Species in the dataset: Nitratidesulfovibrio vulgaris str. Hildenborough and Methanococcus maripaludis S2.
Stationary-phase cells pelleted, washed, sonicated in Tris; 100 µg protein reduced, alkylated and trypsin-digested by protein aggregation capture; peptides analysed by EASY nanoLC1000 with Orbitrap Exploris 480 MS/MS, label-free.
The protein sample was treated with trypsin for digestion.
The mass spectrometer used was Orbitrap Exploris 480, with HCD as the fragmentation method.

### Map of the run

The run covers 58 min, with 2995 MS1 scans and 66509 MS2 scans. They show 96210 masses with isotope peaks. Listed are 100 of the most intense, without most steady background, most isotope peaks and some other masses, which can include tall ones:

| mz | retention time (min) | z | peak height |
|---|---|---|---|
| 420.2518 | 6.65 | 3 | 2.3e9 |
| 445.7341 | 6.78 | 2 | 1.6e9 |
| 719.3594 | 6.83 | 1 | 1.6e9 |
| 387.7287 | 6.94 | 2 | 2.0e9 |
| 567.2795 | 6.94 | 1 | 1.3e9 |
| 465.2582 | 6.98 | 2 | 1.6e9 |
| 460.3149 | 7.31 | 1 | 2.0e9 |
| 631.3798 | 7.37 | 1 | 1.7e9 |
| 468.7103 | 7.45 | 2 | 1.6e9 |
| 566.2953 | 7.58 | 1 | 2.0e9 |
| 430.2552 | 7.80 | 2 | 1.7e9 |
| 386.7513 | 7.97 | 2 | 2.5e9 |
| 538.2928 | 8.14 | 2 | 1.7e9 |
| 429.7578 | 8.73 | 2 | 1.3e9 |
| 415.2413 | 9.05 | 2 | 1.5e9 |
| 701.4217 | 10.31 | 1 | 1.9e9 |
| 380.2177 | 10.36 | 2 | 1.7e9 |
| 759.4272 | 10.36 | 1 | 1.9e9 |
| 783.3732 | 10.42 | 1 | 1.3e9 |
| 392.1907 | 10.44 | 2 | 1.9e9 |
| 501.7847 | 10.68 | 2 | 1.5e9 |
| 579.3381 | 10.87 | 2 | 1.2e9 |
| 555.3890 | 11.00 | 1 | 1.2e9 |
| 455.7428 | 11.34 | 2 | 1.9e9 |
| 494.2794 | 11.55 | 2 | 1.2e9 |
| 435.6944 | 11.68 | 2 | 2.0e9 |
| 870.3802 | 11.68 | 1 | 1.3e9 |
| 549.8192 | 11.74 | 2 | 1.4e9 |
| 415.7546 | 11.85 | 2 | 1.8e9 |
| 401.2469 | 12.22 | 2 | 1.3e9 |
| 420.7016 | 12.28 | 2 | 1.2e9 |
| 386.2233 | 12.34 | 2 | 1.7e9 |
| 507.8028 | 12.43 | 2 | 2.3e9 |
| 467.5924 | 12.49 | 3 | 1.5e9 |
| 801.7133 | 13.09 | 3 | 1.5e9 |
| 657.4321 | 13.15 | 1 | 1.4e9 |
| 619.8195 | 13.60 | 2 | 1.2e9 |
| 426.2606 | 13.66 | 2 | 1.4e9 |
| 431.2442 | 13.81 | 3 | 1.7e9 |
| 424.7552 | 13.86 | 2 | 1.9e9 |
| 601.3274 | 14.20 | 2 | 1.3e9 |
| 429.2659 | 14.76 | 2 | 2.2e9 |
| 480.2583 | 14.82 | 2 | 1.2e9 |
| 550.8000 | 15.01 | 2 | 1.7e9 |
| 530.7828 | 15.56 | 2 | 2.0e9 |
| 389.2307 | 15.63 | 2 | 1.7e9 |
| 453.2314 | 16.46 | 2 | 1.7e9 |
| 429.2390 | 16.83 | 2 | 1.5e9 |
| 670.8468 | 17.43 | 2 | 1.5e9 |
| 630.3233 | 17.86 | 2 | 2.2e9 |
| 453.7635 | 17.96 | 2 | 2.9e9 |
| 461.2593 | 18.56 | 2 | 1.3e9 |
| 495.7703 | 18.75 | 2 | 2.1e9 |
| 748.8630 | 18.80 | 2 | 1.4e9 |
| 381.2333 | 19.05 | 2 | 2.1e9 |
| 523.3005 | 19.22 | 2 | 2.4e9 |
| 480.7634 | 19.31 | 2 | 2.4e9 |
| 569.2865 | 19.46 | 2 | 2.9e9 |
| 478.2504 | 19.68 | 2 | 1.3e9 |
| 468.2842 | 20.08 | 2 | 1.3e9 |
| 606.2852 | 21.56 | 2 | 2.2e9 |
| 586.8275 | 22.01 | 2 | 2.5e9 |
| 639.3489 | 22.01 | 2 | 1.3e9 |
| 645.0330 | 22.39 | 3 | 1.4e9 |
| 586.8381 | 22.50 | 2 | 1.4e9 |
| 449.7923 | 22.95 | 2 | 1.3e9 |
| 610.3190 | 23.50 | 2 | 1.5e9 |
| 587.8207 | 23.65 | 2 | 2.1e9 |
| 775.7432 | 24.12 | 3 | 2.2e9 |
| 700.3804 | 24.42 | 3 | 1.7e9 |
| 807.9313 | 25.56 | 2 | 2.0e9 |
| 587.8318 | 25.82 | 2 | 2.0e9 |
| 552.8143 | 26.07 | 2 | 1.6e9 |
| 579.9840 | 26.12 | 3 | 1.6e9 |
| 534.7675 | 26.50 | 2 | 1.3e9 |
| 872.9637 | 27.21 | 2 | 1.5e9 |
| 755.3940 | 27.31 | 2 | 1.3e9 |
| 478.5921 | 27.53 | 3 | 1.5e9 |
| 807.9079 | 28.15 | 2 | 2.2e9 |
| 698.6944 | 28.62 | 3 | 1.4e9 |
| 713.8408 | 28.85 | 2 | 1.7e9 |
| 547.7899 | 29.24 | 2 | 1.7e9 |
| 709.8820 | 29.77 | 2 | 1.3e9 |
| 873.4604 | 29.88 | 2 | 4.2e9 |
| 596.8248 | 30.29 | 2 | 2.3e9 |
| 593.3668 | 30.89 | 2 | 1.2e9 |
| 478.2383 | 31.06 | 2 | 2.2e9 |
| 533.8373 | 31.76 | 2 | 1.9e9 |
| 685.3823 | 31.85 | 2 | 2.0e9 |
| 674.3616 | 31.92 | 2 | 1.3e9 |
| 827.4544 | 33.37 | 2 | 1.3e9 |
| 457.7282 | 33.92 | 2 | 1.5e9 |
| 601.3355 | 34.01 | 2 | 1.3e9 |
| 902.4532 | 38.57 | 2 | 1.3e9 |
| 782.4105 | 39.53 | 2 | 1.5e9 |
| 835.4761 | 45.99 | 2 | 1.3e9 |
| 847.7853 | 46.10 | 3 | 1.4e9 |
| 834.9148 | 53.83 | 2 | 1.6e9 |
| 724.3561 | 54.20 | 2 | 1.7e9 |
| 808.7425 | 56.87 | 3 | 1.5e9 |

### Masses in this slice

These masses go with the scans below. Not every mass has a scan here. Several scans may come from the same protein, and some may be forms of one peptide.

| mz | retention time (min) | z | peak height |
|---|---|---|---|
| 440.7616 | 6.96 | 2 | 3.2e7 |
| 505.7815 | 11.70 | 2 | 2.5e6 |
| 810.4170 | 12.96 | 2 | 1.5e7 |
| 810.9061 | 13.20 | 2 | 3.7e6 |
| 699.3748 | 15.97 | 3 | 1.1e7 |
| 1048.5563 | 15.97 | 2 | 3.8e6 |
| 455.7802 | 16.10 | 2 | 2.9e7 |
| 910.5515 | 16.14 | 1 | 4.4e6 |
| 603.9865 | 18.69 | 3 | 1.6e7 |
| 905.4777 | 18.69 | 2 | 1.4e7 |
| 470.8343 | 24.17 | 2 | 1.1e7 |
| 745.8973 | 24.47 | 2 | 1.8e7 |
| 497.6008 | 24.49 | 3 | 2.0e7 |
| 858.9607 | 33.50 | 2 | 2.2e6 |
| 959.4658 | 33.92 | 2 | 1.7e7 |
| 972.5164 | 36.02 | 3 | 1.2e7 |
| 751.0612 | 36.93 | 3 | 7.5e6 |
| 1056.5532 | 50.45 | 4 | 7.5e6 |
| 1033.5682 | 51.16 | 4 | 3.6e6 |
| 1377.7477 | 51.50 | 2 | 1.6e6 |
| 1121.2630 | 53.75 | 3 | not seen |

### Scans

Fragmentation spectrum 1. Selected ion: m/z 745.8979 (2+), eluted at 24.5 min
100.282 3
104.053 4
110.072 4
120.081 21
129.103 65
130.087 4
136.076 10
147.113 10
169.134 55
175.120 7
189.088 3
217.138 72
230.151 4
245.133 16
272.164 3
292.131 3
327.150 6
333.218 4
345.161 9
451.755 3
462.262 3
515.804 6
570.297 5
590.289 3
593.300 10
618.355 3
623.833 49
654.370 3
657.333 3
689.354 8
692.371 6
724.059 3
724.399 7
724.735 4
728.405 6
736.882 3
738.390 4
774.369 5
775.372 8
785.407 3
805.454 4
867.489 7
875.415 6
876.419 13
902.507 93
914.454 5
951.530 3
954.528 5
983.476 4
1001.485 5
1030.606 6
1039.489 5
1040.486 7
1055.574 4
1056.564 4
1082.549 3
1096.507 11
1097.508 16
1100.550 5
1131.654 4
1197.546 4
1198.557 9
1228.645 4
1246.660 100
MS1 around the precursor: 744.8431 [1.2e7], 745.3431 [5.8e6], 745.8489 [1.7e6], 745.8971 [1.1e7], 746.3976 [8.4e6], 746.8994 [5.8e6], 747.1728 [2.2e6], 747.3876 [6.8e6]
Best match: TGLYTSPHFITPR isolated at M+1
Probability correct: 20%
Lower-ranked matches: TGLYTSPHFLTPR isolated at M+1, probability 20%
The sequence fits with Ile and with Leu.
Source protein: Dihydrofolate synthase/folylpolyglutamate synthase (folC, Q727H3, Nitratidesulfovibrio vulgaris), if the peptide is right
Marked peaks (first sequence): 110.072 [imm. H], 120.081 [imm. F], 136.076 [imm. Y], 175.120 [y1], 272.164 [b3], 736.882 [precursor-17(2+)], 867.489 [y7], 954.528 [y8], 1055.574 [y9]

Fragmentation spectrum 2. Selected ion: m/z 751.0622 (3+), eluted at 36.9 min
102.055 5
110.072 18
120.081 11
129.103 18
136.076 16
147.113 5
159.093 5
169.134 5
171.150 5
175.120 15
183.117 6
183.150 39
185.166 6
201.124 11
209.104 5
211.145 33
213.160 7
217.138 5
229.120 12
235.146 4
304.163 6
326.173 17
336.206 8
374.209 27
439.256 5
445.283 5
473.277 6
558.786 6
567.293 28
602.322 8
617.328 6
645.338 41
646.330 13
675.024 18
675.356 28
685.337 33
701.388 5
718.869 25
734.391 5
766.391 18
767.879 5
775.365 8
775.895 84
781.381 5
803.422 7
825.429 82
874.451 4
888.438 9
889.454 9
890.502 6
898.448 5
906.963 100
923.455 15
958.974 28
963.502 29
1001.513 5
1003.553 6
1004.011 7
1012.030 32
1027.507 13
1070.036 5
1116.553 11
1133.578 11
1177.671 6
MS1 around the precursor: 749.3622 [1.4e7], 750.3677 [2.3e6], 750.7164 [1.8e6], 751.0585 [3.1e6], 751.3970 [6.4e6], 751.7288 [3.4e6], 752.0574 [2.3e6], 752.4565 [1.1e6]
Best match: LDPLYVNFGVPGTEMSSLRR
Probability correct: 90%
Source protein: Efflux transporter, RND family, MFP subunit (DVU_0060, Q72G03, Nitratidesulfovibrio vulgaris)
Marked peaks: 102.055 [imm. E], 120.081 [imm. F], 136.076 [imm. Y], 175.120 [y1], 183.150 [int PL-28], 201.124 [a2], 211.145 [int PL], 229.120 [b2], 326.173 [b3], 374.209 [int PLY], 439.256 [b4], 473.277 [int PLYV], 558.786 [y10-17(2+)], 567.293 [y10(2+)], 602.322 [b5], 645.338 [y12(2+)], 675.024 [y18(3+)], 675.356 [y18(3+) M+1], 701.388 [b6], 718.869 [y13(2+)], 734.391 [int PLYVNF], 775.895 [y14(2+)], 825.429 [y15(2+)], 898.448 [y16-17(2+)], 906.963 [y16(2+)], 963.502 [y17(2+)], 1001.513 [b9-18], 1012.030 [y18(2+)], 1116.553 [y10-17], 1133.578 [y10]

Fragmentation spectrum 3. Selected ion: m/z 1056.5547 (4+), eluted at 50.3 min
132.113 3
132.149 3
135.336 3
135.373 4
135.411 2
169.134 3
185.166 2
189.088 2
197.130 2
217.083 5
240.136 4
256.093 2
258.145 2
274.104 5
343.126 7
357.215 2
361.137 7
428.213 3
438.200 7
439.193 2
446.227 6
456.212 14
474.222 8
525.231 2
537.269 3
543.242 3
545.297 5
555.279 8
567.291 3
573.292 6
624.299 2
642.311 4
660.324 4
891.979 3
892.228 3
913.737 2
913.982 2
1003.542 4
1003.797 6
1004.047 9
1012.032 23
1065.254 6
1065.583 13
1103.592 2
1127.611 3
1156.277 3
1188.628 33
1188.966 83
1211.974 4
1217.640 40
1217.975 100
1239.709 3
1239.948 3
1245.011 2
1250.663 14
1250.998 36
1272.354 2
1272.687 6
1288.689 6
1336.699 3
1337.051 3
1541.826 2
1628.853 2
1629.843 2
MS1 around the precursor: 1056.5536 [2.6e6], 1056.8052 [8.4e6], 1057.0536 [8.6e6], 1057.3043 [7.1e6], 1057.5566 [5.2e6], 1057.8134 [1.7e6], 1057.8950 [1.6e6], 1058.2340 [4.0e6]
Best match: SEGSLVSPSADGSLLTTITRLDPLYVNFGVPGTEMSSLRR
Probability correct: 90%
Source protein: Efflux transporter, RND family, MFP subunit (DVU_0060, Q72G03, Nitratidesulfovibrio vulgaris)
Marked peaks: 189.088 [a2], 217.083 [b2], 240.136 [int GSL-18], 256.093 [b3-18], 258.145 [int GSL], 274.104 [b3], 343.126 [b4-18], 357.215 [int GSLV], 361.137 [b4], 446.227 [a5], 456.212 [b5-18], 474.222 [b5], 545.297 [a6], 555.279 [b6-18], 567.291 [y10(2+)], 573.292 [b6], 642.311 [b7-18], 660.324 [b7], 1012.032 [y18(2+)], 1065.254 [y29(3+)], 1065.583 [y29(3+) M+1], 1103.592 [y30(3+)], 1156.277 [y32(3+)], 1188.628 [y33(3+)], 1188.966 [y33(3+) M+1], 1217.640 [y34(3+)], 1217.975 [y34(3+) M+1], 1250.663 [y35(3+)], 1250.998 [y35(3+) M+1]

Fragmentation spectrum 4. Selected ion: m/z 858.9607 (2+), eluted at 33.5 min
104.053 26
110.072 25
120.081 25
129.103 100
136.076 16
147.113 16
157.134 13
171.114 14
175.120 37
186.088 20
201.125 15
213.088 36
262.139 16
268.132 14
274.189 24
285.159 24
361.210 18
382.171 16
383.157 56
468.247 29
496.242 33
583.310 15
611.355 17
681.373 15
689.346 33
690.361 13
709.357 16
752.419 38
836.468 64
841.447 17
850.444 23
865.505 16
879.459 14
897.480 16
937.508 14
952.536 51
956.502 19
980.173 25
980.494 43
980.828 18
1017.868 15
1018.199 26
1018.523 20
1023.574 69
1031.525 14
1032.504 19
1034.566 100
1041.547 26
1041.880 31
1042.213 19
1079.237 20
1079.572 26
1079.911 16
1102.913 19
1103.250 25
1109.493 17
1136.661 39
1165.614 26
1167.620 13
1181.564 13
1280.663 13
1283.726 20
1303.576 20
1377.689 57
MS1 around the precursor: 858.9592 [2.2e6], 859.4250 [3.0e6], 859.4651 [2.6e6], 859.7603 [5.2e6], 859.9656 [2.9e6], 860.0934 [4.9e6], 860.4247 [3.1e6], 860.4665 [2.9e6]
Best match: GSTSTFLASIAQAHGLR
Probability correct: 99%
Source protein: Dihydrofolate synthase/folylpolyglutamate synthase (folC, Q727H3, Nitratidesulfovibrio vulgaris)
Marked peaks: 110.072 [imm. H], 120.081 [imm. F], 175.120 [y1], 752.419 [y7], 850.444 [precursor-17(2+)], 865.505 [y8], 952.536 [y9], 1018.523 [b11-18], 1023.574 [y10], 1136.661 [y11], 1283.726 [y12]
Likely also present: QGVDIVDLGMGNPDMPTPQHIVDK, 3+, precursor 859.42. Ions: 147.113 [y1], 186.088 [b2], 262.139 [y2], 285.159 [b3], 361.210 [y3], 611.355 [y5], 836.468 [y7], 937.508 [y8], 1034.566 [y9], 1165.614 [y10], 1377.689 [y12]

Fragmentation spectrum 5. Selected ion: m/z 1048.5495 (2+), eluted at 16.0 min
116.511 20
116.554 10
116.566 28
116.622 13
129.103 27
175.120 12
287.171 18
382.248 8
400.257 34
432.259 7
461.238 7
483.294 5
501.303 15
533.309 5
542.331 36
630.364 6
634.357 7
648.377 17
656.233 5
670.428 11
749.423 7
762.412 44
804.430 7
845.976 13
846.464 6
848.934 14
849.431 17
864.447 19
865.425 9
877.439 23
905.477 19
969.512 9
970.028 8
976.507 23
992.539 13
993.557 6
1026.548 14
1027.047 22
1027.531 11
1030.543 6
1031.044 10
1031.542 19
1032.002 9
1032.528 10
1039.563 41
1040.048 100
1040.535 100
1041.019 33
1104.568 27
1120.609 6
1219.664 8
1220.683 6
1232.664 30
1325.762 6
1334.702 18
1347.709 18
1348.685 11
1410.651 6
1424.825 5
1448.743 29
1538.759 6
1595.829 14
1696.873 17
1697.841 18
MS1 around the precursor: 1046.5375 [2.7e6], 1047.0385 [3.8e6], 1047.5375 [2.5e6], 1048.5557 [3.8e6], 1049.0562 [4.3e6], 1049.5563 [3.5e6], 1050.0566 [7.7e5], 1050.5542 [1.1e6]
Best match: TGKITFTDKQVDQTTGTVR
Probability correct: 90%
Source protein: Efflux transporter, RND family, MFP subunit (DVU_0060, Q72G03, Nitratidesulfovibrio vulgaris)
Marked peaks: 175.120 [y1], 287.171 [b3], 382.248 [b4-18], 400.257 [b4], 432.259 [y4], 483.294 [b5-18], 501.303 [b5], 533.309 [y5], 630.364 [b6-18], 634.357 [y6], 648.377 [b6], 749.423 [b7], 762.412 [y7], 848.934 [y15(2+)], 849.431 [y15(2+) M+1], 864.447 [b8], 877.439 [y8], 905.477 [y16(2+)], 969.512 [y17(2+)], 976.507 [y9], 992.539 [b9], 1039.563 [precursor-18(2+)], 1040.048 [precursor-17(2+)], 1104.568 [y10], 1120.609 [b10], 1219.664 [b11], 1232.664 [y11], 1334.702 [b12], 1347.709 [y12], 1448.743 [y13], 1595.829 [y14], 1696.873 [y15]

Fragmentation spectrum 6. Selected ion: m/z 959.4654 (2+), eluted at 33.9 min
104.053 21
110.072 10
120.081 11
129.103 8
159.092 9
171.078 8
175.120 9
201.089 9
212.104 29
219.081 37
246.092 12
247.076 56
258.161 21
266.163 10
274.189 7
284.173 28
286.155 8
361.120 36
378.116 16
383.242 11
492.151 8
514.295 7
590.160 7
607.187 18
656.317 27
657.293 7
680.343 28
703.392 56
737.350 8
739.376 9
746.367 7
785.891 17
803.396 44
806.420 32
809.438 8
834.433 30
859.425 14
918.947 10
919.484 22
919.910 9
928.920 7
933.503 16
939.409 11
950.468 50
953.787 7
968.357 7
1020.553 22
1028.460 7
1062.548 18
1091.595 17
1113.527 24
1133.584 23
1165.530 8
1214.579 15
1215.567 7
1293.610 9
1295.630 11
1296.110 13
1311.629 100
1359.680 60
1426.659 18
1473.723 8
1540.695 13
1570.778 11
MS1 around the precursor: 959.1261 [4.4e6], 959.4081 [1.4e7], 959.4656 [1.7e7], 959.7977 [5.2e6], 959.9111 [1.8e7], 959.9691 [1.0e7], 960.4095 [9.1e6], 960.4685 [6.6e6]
Best match: AEFPNPEAEVMPGQFVR
Probability correct: 99%
Source protein: Efflux transporter, RND family, MFP subunit (DVU_0060, Q72G03, Nitratidesulfovibrio vulgaris)
Marked peaks: 104.053 [imm. M], 120.081 [imm. F], 175.120 [y1], 201.089 [b2], 274.189 [y2], 657.293 [int PEAEVM], 680.343 [y12(2+)], 703.392 [y6], 785.891 [y14(2+)], 834.433 [y7], 859.425 [y15(2+)], 933.503 [y8], 950.468 [precursor-18(2+)], 1062.548 [y9], 1133.584 [y10], 1359.680 [y12], 1473.723 [y13], 1570.778 [y14]
Likely also present: DMMNDPTYFGTMMVHK, 2+, precursor 959.41. Ions: 247.076 [b2], 284.173 [y2], 378.116 [b3], 383.242 [y3], 607.187 [b5], 803.396 [y7], 968.357 [b8], 1113.527 [y9], 1214.579 [y10], 1311.629 [y11], 1426.659 [y12], 1540.695 [y13]

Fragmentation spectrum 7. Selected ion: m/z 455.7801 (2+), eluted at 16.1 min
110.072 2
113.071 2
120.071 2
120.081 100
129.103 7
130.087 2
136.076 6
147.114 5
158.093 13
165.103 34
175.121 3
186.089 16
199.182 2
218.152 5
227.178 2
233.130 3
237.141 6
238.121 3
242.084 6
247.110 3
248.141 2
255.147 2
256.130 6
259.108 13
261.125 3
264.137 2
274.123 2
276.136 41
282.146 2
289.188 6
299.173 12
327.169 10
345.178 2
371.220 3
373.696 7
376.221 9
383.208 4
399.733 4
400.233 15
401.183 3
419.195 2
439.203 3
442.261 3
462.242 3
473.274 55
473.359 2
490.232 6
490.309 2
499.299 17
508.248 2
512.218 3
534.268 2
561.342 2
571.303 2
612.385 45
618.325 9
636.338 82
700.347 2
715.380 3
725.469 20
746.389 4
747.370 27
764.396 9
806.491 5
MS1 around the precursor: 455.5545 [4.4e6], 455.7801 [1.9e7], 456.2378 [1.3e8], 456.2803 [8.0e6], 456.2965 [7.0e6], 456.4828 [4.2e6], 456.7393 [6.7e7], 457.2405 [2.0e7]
Best match: NAIIVPQR
Probability correct: 99%
Source protein: Efflux transporter, RND family, MFP subunit (DVU_0060, Q72G03, Nitratidesulfovibrio vulgaris)
Marked peaks: 158.093 [a2], 175.121 [y1], 186.089 [b2], 282.146 [b3-17], 299.173 [b3], 383.208 [y3-17], 400.233 [y3], 499.299 [y4], 612.385 [y5], 725.469 [y6]
Likely also present: FQYPSAAK, 2+, precursor 456.24. Ions: 147.114 [y1], 218.152 [y2], 276.136 [b2], 289.188 [y3], 376.221 [y4], 439.203 [b3], 473.274 [y5], 636.338 [y6], 764.396 [y7]

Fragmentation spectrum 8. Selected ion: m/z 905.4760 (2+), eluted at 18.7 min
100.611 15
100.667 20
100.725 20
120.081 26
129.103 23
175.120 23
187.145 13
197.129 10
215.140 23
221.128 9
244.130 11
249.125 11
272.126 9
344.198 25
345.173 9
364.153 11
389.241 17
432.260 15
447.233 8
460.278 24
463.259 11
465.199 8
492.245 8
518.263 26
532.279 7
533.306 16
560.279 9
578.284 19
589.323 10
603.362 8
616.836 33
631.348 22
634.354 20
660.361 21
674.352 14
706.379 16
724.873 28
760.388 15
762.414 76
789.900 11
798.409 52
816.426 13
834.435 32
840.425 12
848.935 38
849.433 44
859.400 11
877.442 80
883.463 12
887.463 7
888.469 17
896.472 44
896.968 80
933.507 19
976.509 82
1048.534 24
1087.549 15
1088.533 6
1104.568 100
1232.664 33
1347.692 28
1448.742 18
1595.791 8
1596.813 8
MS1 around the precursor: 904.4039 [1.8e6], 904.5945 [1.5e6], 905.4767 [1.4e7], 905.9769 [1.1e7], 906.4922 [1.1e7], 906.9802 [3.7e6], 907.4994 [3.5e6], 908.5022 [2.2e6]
Relative to scan 5, this peptide measures about 286.15 Da lighter. Recurring here: scan 5's y7, y8, y9, y10, y11, y12, y13 and y15(2+). Shifted by that mass: scan 5's b9 to 706.379 (b6 here), b11 to 933.507 (b8 here), b12 to 1048.534 (b9 here).
Best match: ITFTDKQVDQTTGTVR
Probability correct: 99%
Source protein: Efflux transporter, RND family, MFP subunit (DVU_0060, Q72G03, Nitratidesulfovibrio vulgaris)
Marked peaks: 120.081 [imm. F], 175.120 [y1], 187.145 [a2], 197.129 [b2-18], 215.140 [b2], 221.128 [int TF-28], 244.130 [int DK], 249.125 [int TF], 344.198 [b3-18], 364.153 [int FTD], 432.260 [y4], 463.259 [b4], 465.199 [int TFTD], 492.245 [int FTDK], 533.306 [y5], 560.279 [b5-18], 578.284 [b5], 616.836 [y11(2+)], 634.354 [y6], 674.352 [y12(2+)], 706.379 [b6], 724.873 [y13(2+)], 762.414 [y7], 789.900 [y14-17(2+)], 798.409 [y14(2+)], 816.426 [b7-18], 834.435 [b7], 840.425 [y15-17(2+)], 848.935 [y15(2+)], 849.433 [y15(2+) M+1], 877.442 [y8], 896.472 [precursor-18(2+)], 896.968 [precursor-17(2+)], 933.507 [b8], 976.509 [y9], 1048.534 [b9], 1087.549 [y10-17], 1104.568 [y10], 1232.664 [y11], 1347.692 [y12], 1448.742 [y13]

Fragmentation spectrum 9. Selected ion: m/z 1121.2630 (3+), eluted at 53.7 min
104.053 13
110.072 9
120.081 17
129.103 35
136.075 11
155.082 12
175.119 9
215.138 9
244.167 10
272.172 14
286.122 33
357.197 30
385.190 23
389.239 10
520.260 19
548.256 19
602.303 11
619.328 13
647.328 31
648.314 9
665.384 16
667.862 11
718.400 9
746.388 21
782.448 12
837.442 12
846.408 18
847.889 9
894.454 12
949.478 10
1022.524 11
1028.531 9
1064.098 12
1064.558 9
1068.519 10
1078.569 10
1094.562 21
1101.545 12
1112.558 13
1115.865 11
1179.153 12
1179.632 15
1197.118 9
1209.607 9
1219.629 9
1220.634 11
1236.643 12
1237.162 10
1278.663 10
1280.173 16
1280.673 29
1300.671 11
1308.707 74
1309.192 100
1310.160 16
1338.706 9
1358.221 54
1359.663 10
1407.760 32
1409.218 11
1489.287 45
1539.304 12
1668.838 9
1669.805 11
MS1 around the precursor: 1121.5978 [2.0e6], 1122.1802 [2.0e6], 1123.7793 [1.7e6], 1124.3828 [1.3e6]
Best match: GPMVYVVGSDMVANLRPVVVAEALGGDYLIEK
Probability correct: 99%
Source protein: Efflux transporter, RND family, MFP subunit (DVU_0060, Q72G03, Nitratidesulfovibrio vulgaris)
Marked peaks: 104.053 [imm. M], 129.103 [y1-18], 136.075 [imm. Y], 155.082 [b2], 286.122 [b3], 357.197 [a4], 385.190 [b4], 389.239 [y3], 520.260 [a5], 548.256 [b5], 619.328 [a6], 647.328 [b6], 665.384 [y5], 718.400 [a7], 746.388 [b7], 837.442 [y7], 894.454 [y8], 1064.098 [y20(2+)], 1078.569 [y10], 1179.153 [y22(2+)], 1236.643 [y23(2+)], 1278.663 [y12], 1280.173 [y24(2+)], 1280.673 [y24(2+) M+1], 1308.707 [y25(2+)], 1358.221 [y26(2+)], 1407.760 [y27(2+)], 1489.287 [y28(2+)]

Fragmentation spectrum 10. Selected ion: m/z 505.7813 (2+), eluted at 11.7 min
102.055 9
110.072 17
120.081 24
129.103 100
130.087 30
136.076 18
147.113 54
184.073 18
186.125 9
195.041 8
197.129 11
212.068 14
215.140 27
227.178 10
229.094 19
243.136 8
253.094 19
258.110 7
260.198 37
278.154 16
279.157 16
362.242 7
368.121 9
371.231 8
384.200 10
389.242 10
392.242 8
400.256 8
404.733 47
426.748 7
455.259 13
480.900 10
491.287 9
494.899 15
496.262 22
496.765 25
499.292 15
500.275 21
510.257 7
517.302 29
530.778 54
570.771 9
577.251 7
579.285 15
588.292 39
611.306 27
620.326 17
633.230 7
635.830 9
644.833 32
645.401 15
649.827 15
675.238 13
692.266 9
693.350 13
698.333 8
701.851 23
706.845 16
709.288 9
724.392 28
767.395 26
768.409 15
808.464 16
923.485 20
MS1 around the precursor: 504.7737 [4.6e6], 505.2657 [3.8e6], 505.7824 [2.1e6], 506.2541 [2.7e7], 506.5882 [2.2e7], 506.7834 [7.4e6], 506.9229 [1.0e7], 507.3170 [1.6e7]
Best match: TGKITFTDK
Probability correct: 99%
Source protein: Efflux transporter, RND family, MFP subunit (DVU_0060, Q72G03, Nitratidesulfovibrio vulgaris)
Marked peaks: 120.081 [imm. F], 129.103 [y1-18], 130.087 [y1-17], 147.113 [y1], 400.256 [b4], 426.748 [y7(2+)], 455.259 [y8(2+)], 510.257 [y4], 611.306 [y5], 724.392 [y6]
Likely also present: NNLDHDYKQELK, 3+, precursor 506.25. Ions: 229.094 [b2], 260.198 [y2], 389.242 [y3], 517.302 [y4], 709.288 [b6], 808.464 [y6], 923.485 [y7]

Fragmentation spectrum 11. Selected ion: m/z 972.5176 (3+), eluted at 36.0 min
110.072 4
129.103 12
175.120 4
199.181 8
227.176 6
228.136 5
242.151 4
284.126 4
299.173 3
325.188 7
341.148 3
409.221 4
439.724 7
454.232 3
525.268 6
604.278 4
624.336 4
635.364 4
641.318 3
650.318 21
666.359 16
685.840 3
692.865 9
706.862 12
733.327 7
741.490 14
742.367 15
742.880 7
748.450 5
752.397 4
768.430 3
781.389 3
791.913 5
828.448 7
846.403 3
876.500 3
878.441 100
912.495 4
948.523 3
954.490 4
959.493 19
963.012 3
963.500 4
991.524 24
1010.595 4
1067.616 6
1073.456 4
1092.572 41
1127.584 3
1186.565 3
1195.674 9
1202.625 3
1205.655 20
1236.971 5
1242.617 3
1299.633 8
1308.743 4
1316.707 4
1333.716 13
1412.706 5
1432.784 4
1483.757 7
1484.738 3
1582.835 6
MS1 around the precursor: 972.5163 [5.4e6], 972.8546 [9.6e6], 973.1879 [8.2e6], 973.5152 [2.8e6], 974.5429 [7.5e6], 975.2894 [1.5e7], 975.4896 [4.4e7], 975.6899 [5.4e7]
Best match: LIESGKAEMPADGLAVQLTLPDGTVYAR
Probability correct: 99%
Source protein: Efflux transporter, RND family, MFP subunit (DVU_0060, Q72G03, Nitratidesulfovibrio vulgaris)
Marked peaks: 175.120 [y1], 199.181 [a2], 227.176 [b2], 228.136 [int VQ], 242.151 [int QL], 284.126 [int PAD], 299.173 [int AVQ], 341.148 [int PADG], 409.221 [y3], 439.724 [y8(2+)], 454.232 [int PADGL], 525.268 [int PADGLA], 641.318 [b13-18(2+)], 650.318 [b13(2+)], 666.359 [y6], 706.862 [b14(2+)], 781.389 [y7], 791.913 [b16(2+)], 828.448 [b8], 878.441 [y8], 912.495 [b18(2+)], 954.490 [b19-17(2+)], 959.493 [b9], 963.012 [b19(2+)], 991.524 [y9], 1092.572 [y10], 1127.584 [b11], 1205.655 [y11], 1242.617 [b12], 1299.633 [b13], 1316.707 [y12-17], 1333.716 [y12], 1412.706 [b14], 1432.784 [y13], 1483.757 [b15], 1582.835 [b16]
Likely also present: MKVYLIGAGPGDPGLLTLK, 2+, precursor 972.06. Ions: 635.364 [b5], 741.490 [y7], 748.450 [b6], 876.500 [b8], 1010.595 [y10], 1067.616 [y11], 1195.674 [y13], 1202.625 [b12]

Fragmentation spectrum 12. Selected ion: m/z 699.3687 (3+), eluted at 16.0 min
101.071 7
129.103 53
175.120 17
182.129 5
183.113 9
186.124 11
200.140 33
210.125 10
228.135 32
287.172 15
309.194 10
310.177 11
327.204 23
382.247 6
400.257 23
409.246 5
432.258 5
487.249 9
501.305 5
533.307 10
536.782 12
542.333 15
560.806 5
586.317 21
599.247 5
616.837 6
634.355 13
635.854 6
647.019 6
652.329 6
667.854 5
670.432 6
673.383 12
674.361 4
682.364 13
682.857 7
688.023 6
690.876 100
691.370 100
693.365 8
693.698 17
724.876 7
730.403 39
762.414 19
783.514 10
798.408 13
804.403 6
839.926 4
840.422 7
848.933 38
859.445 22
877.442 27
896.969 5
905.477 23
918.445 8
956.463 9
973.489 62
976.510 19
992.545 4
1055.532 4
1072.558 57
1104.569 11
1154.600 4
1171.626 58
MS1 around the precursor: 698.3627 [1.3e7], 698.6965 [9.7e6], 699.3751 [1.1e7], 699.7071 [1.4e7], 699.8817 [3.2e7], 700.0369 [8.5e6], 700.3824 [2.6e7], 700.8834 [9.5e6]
The same neutral mass as scan 5, at another charge and at about the same time. Recurring here: scan 5's y5, y6, y7, y8, y9, y10, y15(2+) and y16(2+).
Best match: TGKITFTDKQVDQTTGTVR
Probability correct: 90%
Source protein: Efflux transporter, RND family, MFP subunit (DVU_0060, Q72G03, Nitratidesulfovibrio vulgaris)
Marked peaks: 101.071 [imm. Q], 175.120 [y1], 287.172 [b3], 382.247 [b4-18], 400.257 [b4], 432.258 [y4], 501.305 [b5], 533.307 [y5], 560.806 [b10(2+)], 616.837 [y11(2+)], 634.355 [y6], 667.854 [b12(2+)], 693.365 [precursor-18(3+)], 693.698 [precursor-17(3+)], 724.876 [y13(2+)], 762.414 [y7], 798.408 [y14(2+)], 839.926 [y15-18(2+)], 840.422 [y15-17(2+)], 848.933 [y15(2+)], 877.442 [y8], 896.969 [y16-17(2+)], 905.477 [y16(2+)], 976.510 [y9], 992.545 [b9], 1104.569 [y10]
Likely also present: QVVVNEGPSWKR, 2+, precursor 699.88. Ions: 228.135 [b2], 327.204 [b3], 673.383 [y5], 730.403 [y6], 859.445 [y7], 973.489 [y8], 1072.558 [y9], 1171.626 [y10]

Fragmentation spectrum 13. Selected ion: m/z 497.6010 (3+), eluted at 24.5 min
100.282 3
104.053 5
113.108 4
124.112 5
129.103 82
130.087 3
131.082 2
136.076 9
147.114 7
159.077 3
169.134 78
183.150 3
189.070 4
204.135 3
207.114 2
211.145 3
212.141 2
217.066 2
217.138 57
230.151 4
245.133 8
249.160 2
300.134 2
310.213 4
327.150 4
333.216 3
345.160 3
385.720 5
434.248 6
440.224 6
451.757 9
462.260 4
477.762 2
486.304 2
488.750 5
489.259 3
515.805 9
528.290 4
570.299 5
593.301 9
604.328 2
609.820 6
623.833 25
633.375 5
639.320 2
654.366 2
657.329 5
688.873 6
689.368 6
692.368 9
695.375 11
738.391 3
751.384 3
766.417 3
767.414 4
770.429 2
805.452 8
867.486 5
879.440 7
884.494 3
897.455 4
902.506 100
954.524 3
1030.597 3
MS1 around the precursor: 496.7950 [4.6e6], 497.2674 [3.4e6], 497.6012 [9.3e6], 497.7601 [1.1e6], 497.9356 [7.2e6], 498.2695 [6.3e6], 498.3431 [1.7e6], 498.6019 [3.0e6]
Best match: TGLYTSPHFITPR isolated at M+1
Probability correct: 45%
Lower-ranked matches: TGLYTSPHFLTPR isolated at M+1, probability 45%
The sequence fits with Ile and with Leu.
Source protein: Dihydrofolate synthase/folylpolyglutamate synthase (folC, Q727H3, Nitratidesulfovibrio vulgaris)
Marked peaks (first sequence): 131.082 [a2], 136.076 [imm. Y], 159.077 [b2], 385.720 [y6(2+)], 434.248 [y7(2+)], 477.762 [y8(2+)], 486.304 [y4], 528.290 [y9(2+)], 609.820 [b11(2+)], 633.375 [y5], 770.429 [y6], 867.486 [y7], 954.524 [y8]

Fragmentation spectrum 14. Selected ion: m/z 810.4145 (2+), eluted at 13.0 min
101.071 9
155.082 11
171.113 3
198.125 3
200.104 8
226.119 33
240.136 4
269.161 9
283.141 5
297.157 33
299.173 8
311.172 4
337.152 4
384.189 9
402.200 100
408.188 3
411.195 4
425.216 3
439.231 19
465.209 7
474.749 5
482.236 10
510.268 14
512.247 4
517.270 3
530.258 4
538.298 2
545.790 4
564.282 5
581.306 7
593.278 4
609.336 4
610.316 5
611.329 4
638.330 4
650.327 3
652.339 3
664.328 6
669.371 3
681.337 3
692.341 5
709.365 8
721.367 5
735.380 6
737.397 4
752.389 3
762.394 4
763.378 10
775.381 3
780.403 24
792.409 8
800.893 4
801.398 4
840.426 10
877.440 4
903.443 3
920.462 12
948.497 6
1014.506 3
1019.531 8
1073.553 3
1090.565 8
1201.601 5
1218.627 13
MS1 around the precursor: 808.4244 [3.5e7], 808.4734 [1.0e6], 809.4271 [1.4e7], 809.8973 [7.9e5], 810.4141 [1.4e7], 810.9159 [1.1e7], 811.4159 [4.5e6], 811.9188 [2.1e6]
Best match: VAQPANGAAPAAAQPGAAS
Probability correct: 99%
Source protein: Efflux transporter, RND family, MFP subunit (DVU_0060, Q72G03, Nitratidesulfovibrio vulgaris)
Marked peaks: 101.071 [imm. Q], 155.082 [int PG], 171.113 [b2], 198.125 [int QP-28], 200.104 [int AQ], 226.119 [int QP], 240.136 [int AAP], 283.141 [int PAN], 297.157 [int AQP], 299.173 [b3], 311.172 [int AAPA], 384.189 [y5-18], 402.200 [y5], 439.231 [int PAAAQ], 482.236 [int PANGAA], 512.247 [y6-18], 530.258 [y6], 564.282 [b6-17], 581.306 [b6], 638.330 [b7], 692.341 [b8-17], 709.365 [b8], 762.394 [b9-18], 763.378 [b9-17], 780.403 [b9], 840.426 [y10], 948.497 [b11], 1019.531 [b12], 1090.565 [b13], 1201.601 [b14-17], 1218.627 [b14]

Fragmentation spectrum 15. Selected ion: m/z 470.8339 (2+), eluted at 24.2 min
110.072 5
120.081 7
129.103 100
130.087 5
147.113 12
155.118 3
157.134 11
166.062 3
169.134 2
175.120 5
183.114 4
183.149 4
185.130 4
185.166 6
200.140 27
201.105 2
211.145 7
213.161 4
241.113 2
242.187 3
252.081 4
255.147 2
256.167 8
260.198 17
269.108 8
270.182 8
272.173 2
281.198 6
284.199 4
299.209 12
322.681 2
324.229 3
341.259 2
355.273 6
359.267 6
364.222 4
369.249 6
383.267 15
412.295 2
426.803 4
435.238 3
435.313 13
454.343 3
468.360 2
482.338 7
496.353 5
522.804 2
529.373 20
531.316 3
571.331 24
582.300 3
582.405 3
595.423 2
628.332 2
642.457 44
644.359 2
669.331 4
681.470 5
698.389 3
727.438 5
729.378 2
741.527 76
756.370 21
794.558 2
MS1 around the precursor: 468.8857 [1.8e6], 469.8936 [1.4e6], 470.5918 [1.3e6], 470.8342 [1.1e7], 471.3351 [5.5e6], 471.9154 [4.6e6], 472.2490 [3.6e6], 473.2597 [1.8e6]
Best match: AKVLGLVLK
Probability correct: 99%
Source protein: Efflux transporter, RND family, MFP subunit (DVU_0060, Q72G03, Nitratidesulfovibrio vulgaris)
Marked peaks: 129.103 [y1-18], 130.087 [y1-17], 147.113 [y1], 183.114 [b2-17], 185.166 [int VL-28], 200.140 [b2], 213.161 [int VL], 242.187 [y2-18], 260.198 [y2], 270.182 [int VLG], 281.198 [b3-18], 284.199 [int LGL], 299.209 [b3], 341.259 [y3-18], 359.267 [y3], 383.267 [int VLGL], 412.295 [b4], 426.803 [y8-17(2+)], 435.313 [y8(2+)], 454.343 [y4-18], 529.373 [y5], 582.405 [b6], 642.457 [y6], 681.470 [b7], 741.527 [y7], 794.558 [b8]

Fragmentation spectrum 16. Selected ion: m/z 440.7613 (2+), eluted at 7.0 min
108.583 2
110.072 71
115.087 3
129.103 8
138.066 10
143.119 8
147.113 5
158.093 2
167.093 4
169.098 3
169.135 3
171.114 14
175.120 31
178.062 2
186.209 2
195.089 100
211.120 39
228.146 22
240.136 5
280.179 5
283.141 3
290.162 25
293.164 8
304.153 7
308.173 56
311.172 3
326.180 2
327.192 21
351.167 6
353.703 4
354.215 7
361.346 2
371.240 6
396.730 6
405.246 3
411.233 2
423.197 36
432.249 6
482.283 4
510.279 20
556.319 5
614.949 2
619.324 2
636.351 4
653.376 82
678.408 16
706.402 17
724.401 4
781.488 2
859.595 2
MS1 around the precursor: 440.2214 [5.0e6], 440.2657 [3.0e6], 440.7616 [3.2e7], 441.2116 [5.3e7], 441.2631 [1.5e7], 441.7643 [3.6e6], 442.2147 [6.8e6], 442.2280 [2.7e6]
Best match: ARPGQPVR
Probability correct: 80%
Source protein: Efflux transporter, RND family, MFP subunit (DVU_0060, Q72G03, Nitratidesulfovibrio vulgaris), if the peptide is right
Marked peaks: 158.093 [y1-17], 175.120 [y1], 211.120 [b2-17], 228.146 [b2], 283.141 [int PGQ], 308.173 [b3-17], 327.192 [y6(2+)], 353.703 [b7(2+)], 354.215 [y3-17], 371.240 [y3], 396.730 [y7-17(2+)], 405.246 [y7(2+)], 432.249 [precursor-17(2+)], 482.283 [a5], 510.279 [b5], 556.319 [y5], 636.351 [y6-17], 653.376 [y6], 678.408 [a7], 706.402 [b7]

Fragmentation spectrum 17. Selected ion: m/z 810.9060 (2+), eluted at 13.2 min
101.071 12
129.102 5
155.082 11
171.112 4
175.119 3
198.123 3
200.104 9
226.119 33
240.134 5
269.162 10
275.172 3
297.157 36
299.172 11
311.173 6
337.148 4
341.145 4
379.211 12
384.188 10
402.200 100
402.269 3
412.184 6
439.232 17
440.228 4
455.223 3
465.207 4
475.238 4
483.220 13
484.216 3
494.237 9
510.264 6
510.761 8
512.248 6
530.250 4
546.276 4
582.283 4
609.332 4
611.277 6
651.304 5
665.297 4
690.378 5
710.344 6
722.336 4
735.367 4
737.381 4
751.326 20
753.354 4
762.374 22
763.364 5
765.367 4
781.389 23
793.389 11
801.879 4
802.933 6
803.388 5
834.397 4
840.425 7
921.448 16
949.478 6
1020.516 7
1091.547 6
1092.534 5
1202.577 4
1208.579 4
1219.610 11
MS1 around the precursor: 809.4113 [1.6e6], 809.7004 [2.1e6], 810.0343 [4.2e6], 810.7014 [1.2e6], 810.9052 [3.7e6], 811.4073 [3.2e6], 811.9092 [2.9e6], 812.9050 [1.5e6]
Relative to scan 14, the neutral mass is about 0.98 Da heavier. The peaks in common include that scan's b2, b3, y5, y6 and y10. Moved by the same mass: that scan's b6 to 582.283, b8 to 710.344, b9 to 781.389, b11 to 949.478, b12 to 1020.516.
Best match: VAQPAN(+0.98)GAAPAAAQPGAAS
Probability correct: 95%
Source protein: Efflux transporter, RND family, MFP subunit (DVU_0060, Q72G03, Nitratidesulfovibrio vulgaris)
Marked peaks: 101.071 [imm. Q], 171.112 [b2], 200.104 [int GAA], 226.119 [int PGA], 240.134 [int AAP], 297.157 [int AQP], 299.172 [b3], 311.173 [int AAPA], 341.145 [int PAN(+0.98)G], 384.188 [y5-18], 402.200 [y5], 412.184 [int QPAN(+0.98)], 439.232 [int PAAAQ], 483.220 [int PAN(+0.98)GAA], 512.248 [y6-18], 530.250 [y6], 582.283 [b6], 710.344 [b8], 763.364 [b9-18], 781.389 [b9], 840.425 [y10], 949.478 [b11], 1020.516 [b12], 1091.547 [b13], 1202.577 [b14-17], 1219.610 [b14]

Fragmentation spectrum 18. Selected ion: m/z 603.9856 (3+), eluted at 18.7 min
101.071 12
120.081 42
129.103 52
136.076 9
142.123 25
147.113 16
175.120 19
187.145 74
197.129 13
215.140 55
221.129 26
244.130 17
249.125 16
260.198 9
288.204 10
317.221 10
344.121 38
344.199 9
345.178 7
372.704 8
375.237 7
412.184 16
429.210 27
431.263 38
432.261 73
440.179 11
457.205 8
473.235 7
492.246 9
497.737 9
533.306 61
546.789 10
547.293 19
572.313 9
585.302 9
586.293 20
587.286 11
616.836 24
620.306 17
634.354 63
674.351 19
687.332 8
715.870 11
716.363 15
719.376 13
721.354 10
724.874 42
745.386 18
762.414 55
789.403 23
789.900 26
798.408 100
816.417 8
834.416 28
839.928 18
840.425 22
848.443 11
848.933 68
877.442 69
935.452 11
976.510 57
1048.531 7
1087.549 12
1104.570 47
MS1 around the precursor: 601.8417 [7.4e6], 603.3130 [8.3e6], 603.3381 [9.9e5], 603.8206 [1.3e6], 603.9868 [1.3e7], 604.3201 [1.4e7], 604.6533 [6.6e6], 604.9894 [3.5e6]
The same neutral mass as scan 8, at another charge and at about the same time. The peaks in common include scan 8's y8, y9, y10, y11(2+), y12(2+), y13(2+), y14(2+) and y15(2+).
Best match: ITFTDKQVDQTTGTVR
Probability correct: 99%
Source protein: Efflux transporter, RND family, MFP subunit (DVU_0060, Q72G03, Nitratidesulfovibrio vulgaris)
Marked peaks: 101.071 [imm. Q], 120.081 [imm. F], 175.120 [y1], 187.145 [a2], 197.129 [b2-18], 215.140 [b2], 221.129 [int TF-28], 244.130 [int DK], 249.125 [int TF], 344.199 [b3-18], 345.178 [b6-17(2+)], 372.704 [y7-18(2+)], 375.237 [y3], 432.261 [y4], 473.235 [int TDKQ], 492.246 [int FTDK], 533.306 [y5], 616.836 [y11(2+)], 634.354 [y6], 674.351 [y12(2+)], 715.870 [y13-18(2+)], 716.363 [y13-17(2+)], 724.874 [y13(2+)], 745.386 [y7-17], 762.414 [y7], 789.403 [y14-18(2+)], 789.900 [y14-17(2+)], 798.408 [y14(2+)], 839.928 [y15-18(2+)], 840.425 [y15-17(2+)], 848.933 [y15(2+)], 877.442 [y8], 976.510 [y9], 1048.531 [b9], 1087.549 [y10-17], 1104.570 [y10]

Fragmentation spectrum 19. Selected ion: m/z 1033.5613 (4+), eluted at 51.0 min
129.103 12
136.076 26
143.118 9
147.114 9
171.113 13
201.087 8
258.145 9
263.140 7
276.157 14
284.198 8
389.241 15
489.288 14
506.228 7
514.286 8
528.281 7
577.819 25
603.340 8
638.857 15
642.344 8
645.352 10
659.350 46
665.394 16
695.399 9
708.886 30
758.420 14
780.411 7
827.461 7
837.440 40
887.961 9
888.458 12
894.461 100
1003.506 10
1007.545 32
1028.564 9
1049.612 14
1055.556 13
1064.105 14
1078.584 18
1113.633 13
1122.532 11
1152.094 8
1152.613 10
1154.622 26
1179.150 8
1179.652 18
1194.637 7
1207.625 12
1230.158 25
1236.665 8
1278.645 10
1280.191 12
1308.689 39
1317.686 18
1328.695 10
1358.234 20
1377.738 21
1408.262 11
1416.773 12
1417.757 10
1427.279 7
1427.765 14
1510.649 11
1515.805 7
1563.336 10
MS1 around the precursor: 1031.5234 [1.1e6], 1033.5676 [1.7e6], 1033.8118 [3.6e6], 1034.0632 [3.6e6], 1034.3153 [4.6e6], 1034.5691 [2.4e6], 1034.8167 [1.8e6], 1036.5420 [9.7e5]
Against scan 9, this peptide measures about 769.45 Da heavier. Shared peaks include scan 9's y10, y12, y20(2+), y22(2+), y23(2+), y24(2+), y25(2+) and y26(2+). Shifted by that mass: that scan's b3 to 1055.556 (b10 here), b4 to 1154.622 (b11 here), b5 to 1317.686 (b12 here), b6 to 1416.773 (b13 here), b7 to 1515.805 (b14 here).
Best match: AVLETQKGPMVYVVGSDMVANLRPVVVAEALGGDYLIEK
Probability correct: 99%
Source protein: Efflux transporter, RND family, MFP subunit (DVU_0060, Q72G03, Nitratidesulfovibrio vulgaris)
Marked peaks: 129.103 [y1-18], 136.076 [imm. Y], 143.118 [a2], 147.114 [y1], 171.113 [b2], 201.087 [int AE], 258.145 [y2-18], 263.140 [int VY], 276.157 [y2], 284.198 [b3], 389.241 [y3], 514.286 [b5], 528.281 [b10(2+)], 577.819 [b11(2+)], 642.344 [b6], 659.350 [b12(2+)], 665.394 [y5], 708.886 [b13(2+)], 758.420 [b14(2+)], 780.411 [y6], 827.461 [b8], 837.440 [y7], 887.961 [b17(2+)], 888.458 [b17(2+) M+1], 894.461 [y8], 1007.545 [y9], 1028.564 [y19(2+)], 1055.556 [b10], 1064.105 [y20(2+)], 1078.584 [y10], 1113.633 [y21(2+)], 1152.094 [b22(2+)], 1154.622 [b11], 1179.150 [y22(2+)], 1179.652 [y22(2+) M+1], 1207.625 [y11], 1230.158 [b23(2+)], 1236.665 [y23(2+)], 1278.645 [y12], 1280.191 [y24(2+)], 1308.689 [y25(2+)], 1317.686 [b12], 1358.234 [y26(2+)], 1377.738 [y13], 1416.773 [b13], 1427.279 [b27(2+)], 1515.805 [b14]

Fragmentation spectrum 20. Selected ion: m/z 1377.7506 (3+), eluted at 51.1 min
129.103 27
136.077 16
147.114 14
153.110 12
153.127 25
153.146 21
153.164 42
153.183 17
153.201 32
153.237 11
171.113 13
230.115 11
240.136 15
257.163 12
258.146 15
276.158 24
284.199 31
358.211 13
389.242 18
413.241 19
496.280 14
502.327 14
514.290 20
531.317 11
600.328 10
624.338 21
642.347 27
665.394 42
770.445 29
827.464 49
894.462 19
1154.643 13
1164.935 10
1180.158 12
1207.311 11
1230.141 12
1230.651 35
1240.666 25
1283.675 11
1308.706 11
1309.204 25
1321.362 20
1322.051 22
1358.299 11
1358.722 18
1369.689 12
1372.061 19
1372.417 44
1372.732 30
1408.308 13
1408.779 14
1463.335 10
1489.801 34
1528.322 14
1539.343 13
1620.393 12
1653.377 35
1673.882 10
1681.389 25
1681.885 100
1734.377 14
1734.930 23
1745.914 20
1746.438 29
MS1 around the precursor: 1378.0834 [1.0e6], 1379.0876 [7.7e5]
The same neutral mass as scan 19, in a different charge state and at about the same time. The peaks in common include that scan's b11, b23(2+), y1, y2, y3, y5, y8 and y25(2+).
Best match: AVLETQKGPMVYVVGSDMVANLRPVVVAEALGGDYLIEK
Probability correct: 90%
Source protein: Efflux transporter, RND family, MFP subunit (DVU_0060, Q72G03, Nitratidesulfovibrio vulgaris)
Marked peaks: 129.103 [y1-18], 136.077 [imm. Y], 147.114 [y1], 171.113 [b2], 258.146 [y2-18], 276.158 [y2], 284.199 [b3], 358.211 [int TQK], 389.242 [y3], 413.241 [b4], 496.280 [b5-18], 502.327 [y4], 514.290 [b5], 624.338 [b6-18], 642.347 [b6], 665.394 [y5], 770.445 [b7], 827.464 [b8], 894.462 [y8], 1154.643 [b11], 1230.141 [b23(2+)], 1308.706 [y25(2+)], 1309.204 [y25(2+) M+1], 1372.061 [precursor-17(3+)], 1681.389 [y32(2+)]

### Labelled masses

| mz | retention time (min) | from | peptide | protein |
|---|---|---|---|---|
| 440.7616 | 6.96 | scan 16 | ARPGQPVR (uncertain) | Efflux transporter, RND family, MFP subunit (Q72G03), if the peptide is right |
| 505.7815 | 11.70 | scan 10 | TGKITFTDK | Efflux transporter, RND family, MFP subunit (Q72G03) |
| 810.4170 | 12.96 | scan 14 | VAQPANGAAPAAAQPGAAS | Efflux transporter, RND family, MFP subunit (Q72G03) |
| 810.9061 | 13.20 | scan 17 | VAQPAN(+0.98)GAAPAAAQPGAAS | Efflux transporter, RND family, MFP subunit (Q72G03) |
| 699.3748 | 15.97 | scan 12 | TGKITFTDKQVDQTTGTVR | Efflux transporter, RND family, MFP subunit (Q72G03) |
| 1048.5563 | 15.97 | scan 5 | TGKITFTDKQVDQTTGTVR | Efflux transporter, RND family, MFP subunit (Q72G03) |
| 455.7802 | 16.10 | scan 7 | NAIIVPQR | Efflux transporter, RND family, MFP subunit (Q72G03) |
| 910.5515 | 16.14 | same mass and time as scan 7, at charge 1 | NAIIVPQR | Efflux transporter, RND family, MFP subunit (Q72G03) |
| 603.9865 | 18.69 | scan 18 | ITFTDKQVDQTTGTVR | Efflux transporter, RND family, MFP subunit (Q72G03) |
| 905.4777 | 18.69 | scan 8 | ITFTDKQVDQTTGTVR | Efflux transporter, RND family, MFP subunit (Q72G03) |
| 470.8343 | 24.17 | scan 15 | AKVLGLVLK | Efflux transporter, RND family, MFP subunit (Q72G03) |
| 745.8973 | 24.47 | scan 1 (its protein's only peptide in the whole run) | TGLYTSPHFITPR isolated at M+1 (only a guess) | folC, if the peptide is right (rests on one peptide) |
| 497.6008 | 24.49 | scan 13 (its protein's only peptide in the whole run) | TGLYTSPHFITPR isolated at M+1 (I or L uncertain) | folC (rests on one peptide) |
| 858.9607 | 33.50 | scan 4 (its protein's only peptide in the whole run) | GSTSTFLASIAQAHGLR | folC (rests on one peptide) |
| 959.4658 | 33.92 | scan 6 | AEFPNPEAEVMPGQFVR | Efflux transporter, RND family, MFP subunit (Q72G03) |
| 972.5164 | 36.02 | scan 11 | LIESGKAEMPADGLAVQLTLPDGTVYAR | Efflux transporter, RND family, MFP subunit (Q72G03) |
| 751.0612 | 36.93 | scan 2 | LDPLYVNFGVPGTEMSSLRR | Efflux transporter, RND family, MFP subunit (Q72G03) |
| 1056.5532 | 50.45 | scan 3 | SEGSLVSPSADGSLLTTITRLDPLYVNFGVPGTEMSSLRR | Efflux transporter, RND family, MFP subunit (Q72G03) |
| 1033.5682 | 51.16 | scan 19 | AVLETQKGPMVYVVGSDMVANLRPVVVAEALGGDYLIEK | Efflux transporter, RND family, MFP subunit (Q72G03) |
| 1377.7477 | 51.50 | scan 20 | AVLETQKGPMVYVVGSDMVANLRPVVVAEALGGDYLIEK | Efflux transporter, RND family, MFP subunit (Q72G03) |
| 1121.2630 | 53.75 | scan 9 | GPMVYVVGSDMVANLRPVVVAEALGGDYLIEK | Efflux transporter, RND family, MFP subunit (Q72G03) |

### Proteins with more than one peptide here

- Scans 2, 3, 5, 6, 7, 8, 9, 10, 11, 12, 14, 15, 17, 18, 19 and 20: 12 peptides of Efflux transporter, RND family, MFP subunit (DVU_0060, Q72G03, Nitratidesulfovibrio vulgaris). These scans cover residues 191-277, 280-352 and 376-394 of its 394 residues. Scan 16 may belong here too.
- Scans 4 and 13: 2 peptides of Dihydrofolate synthase/folylpolyglutamate synthase (folC, Q727H3, Nitratidesulfovibrio vulgaris). These scans cover residues 54-83 of its 498 residues. Scan 1 may belong here too.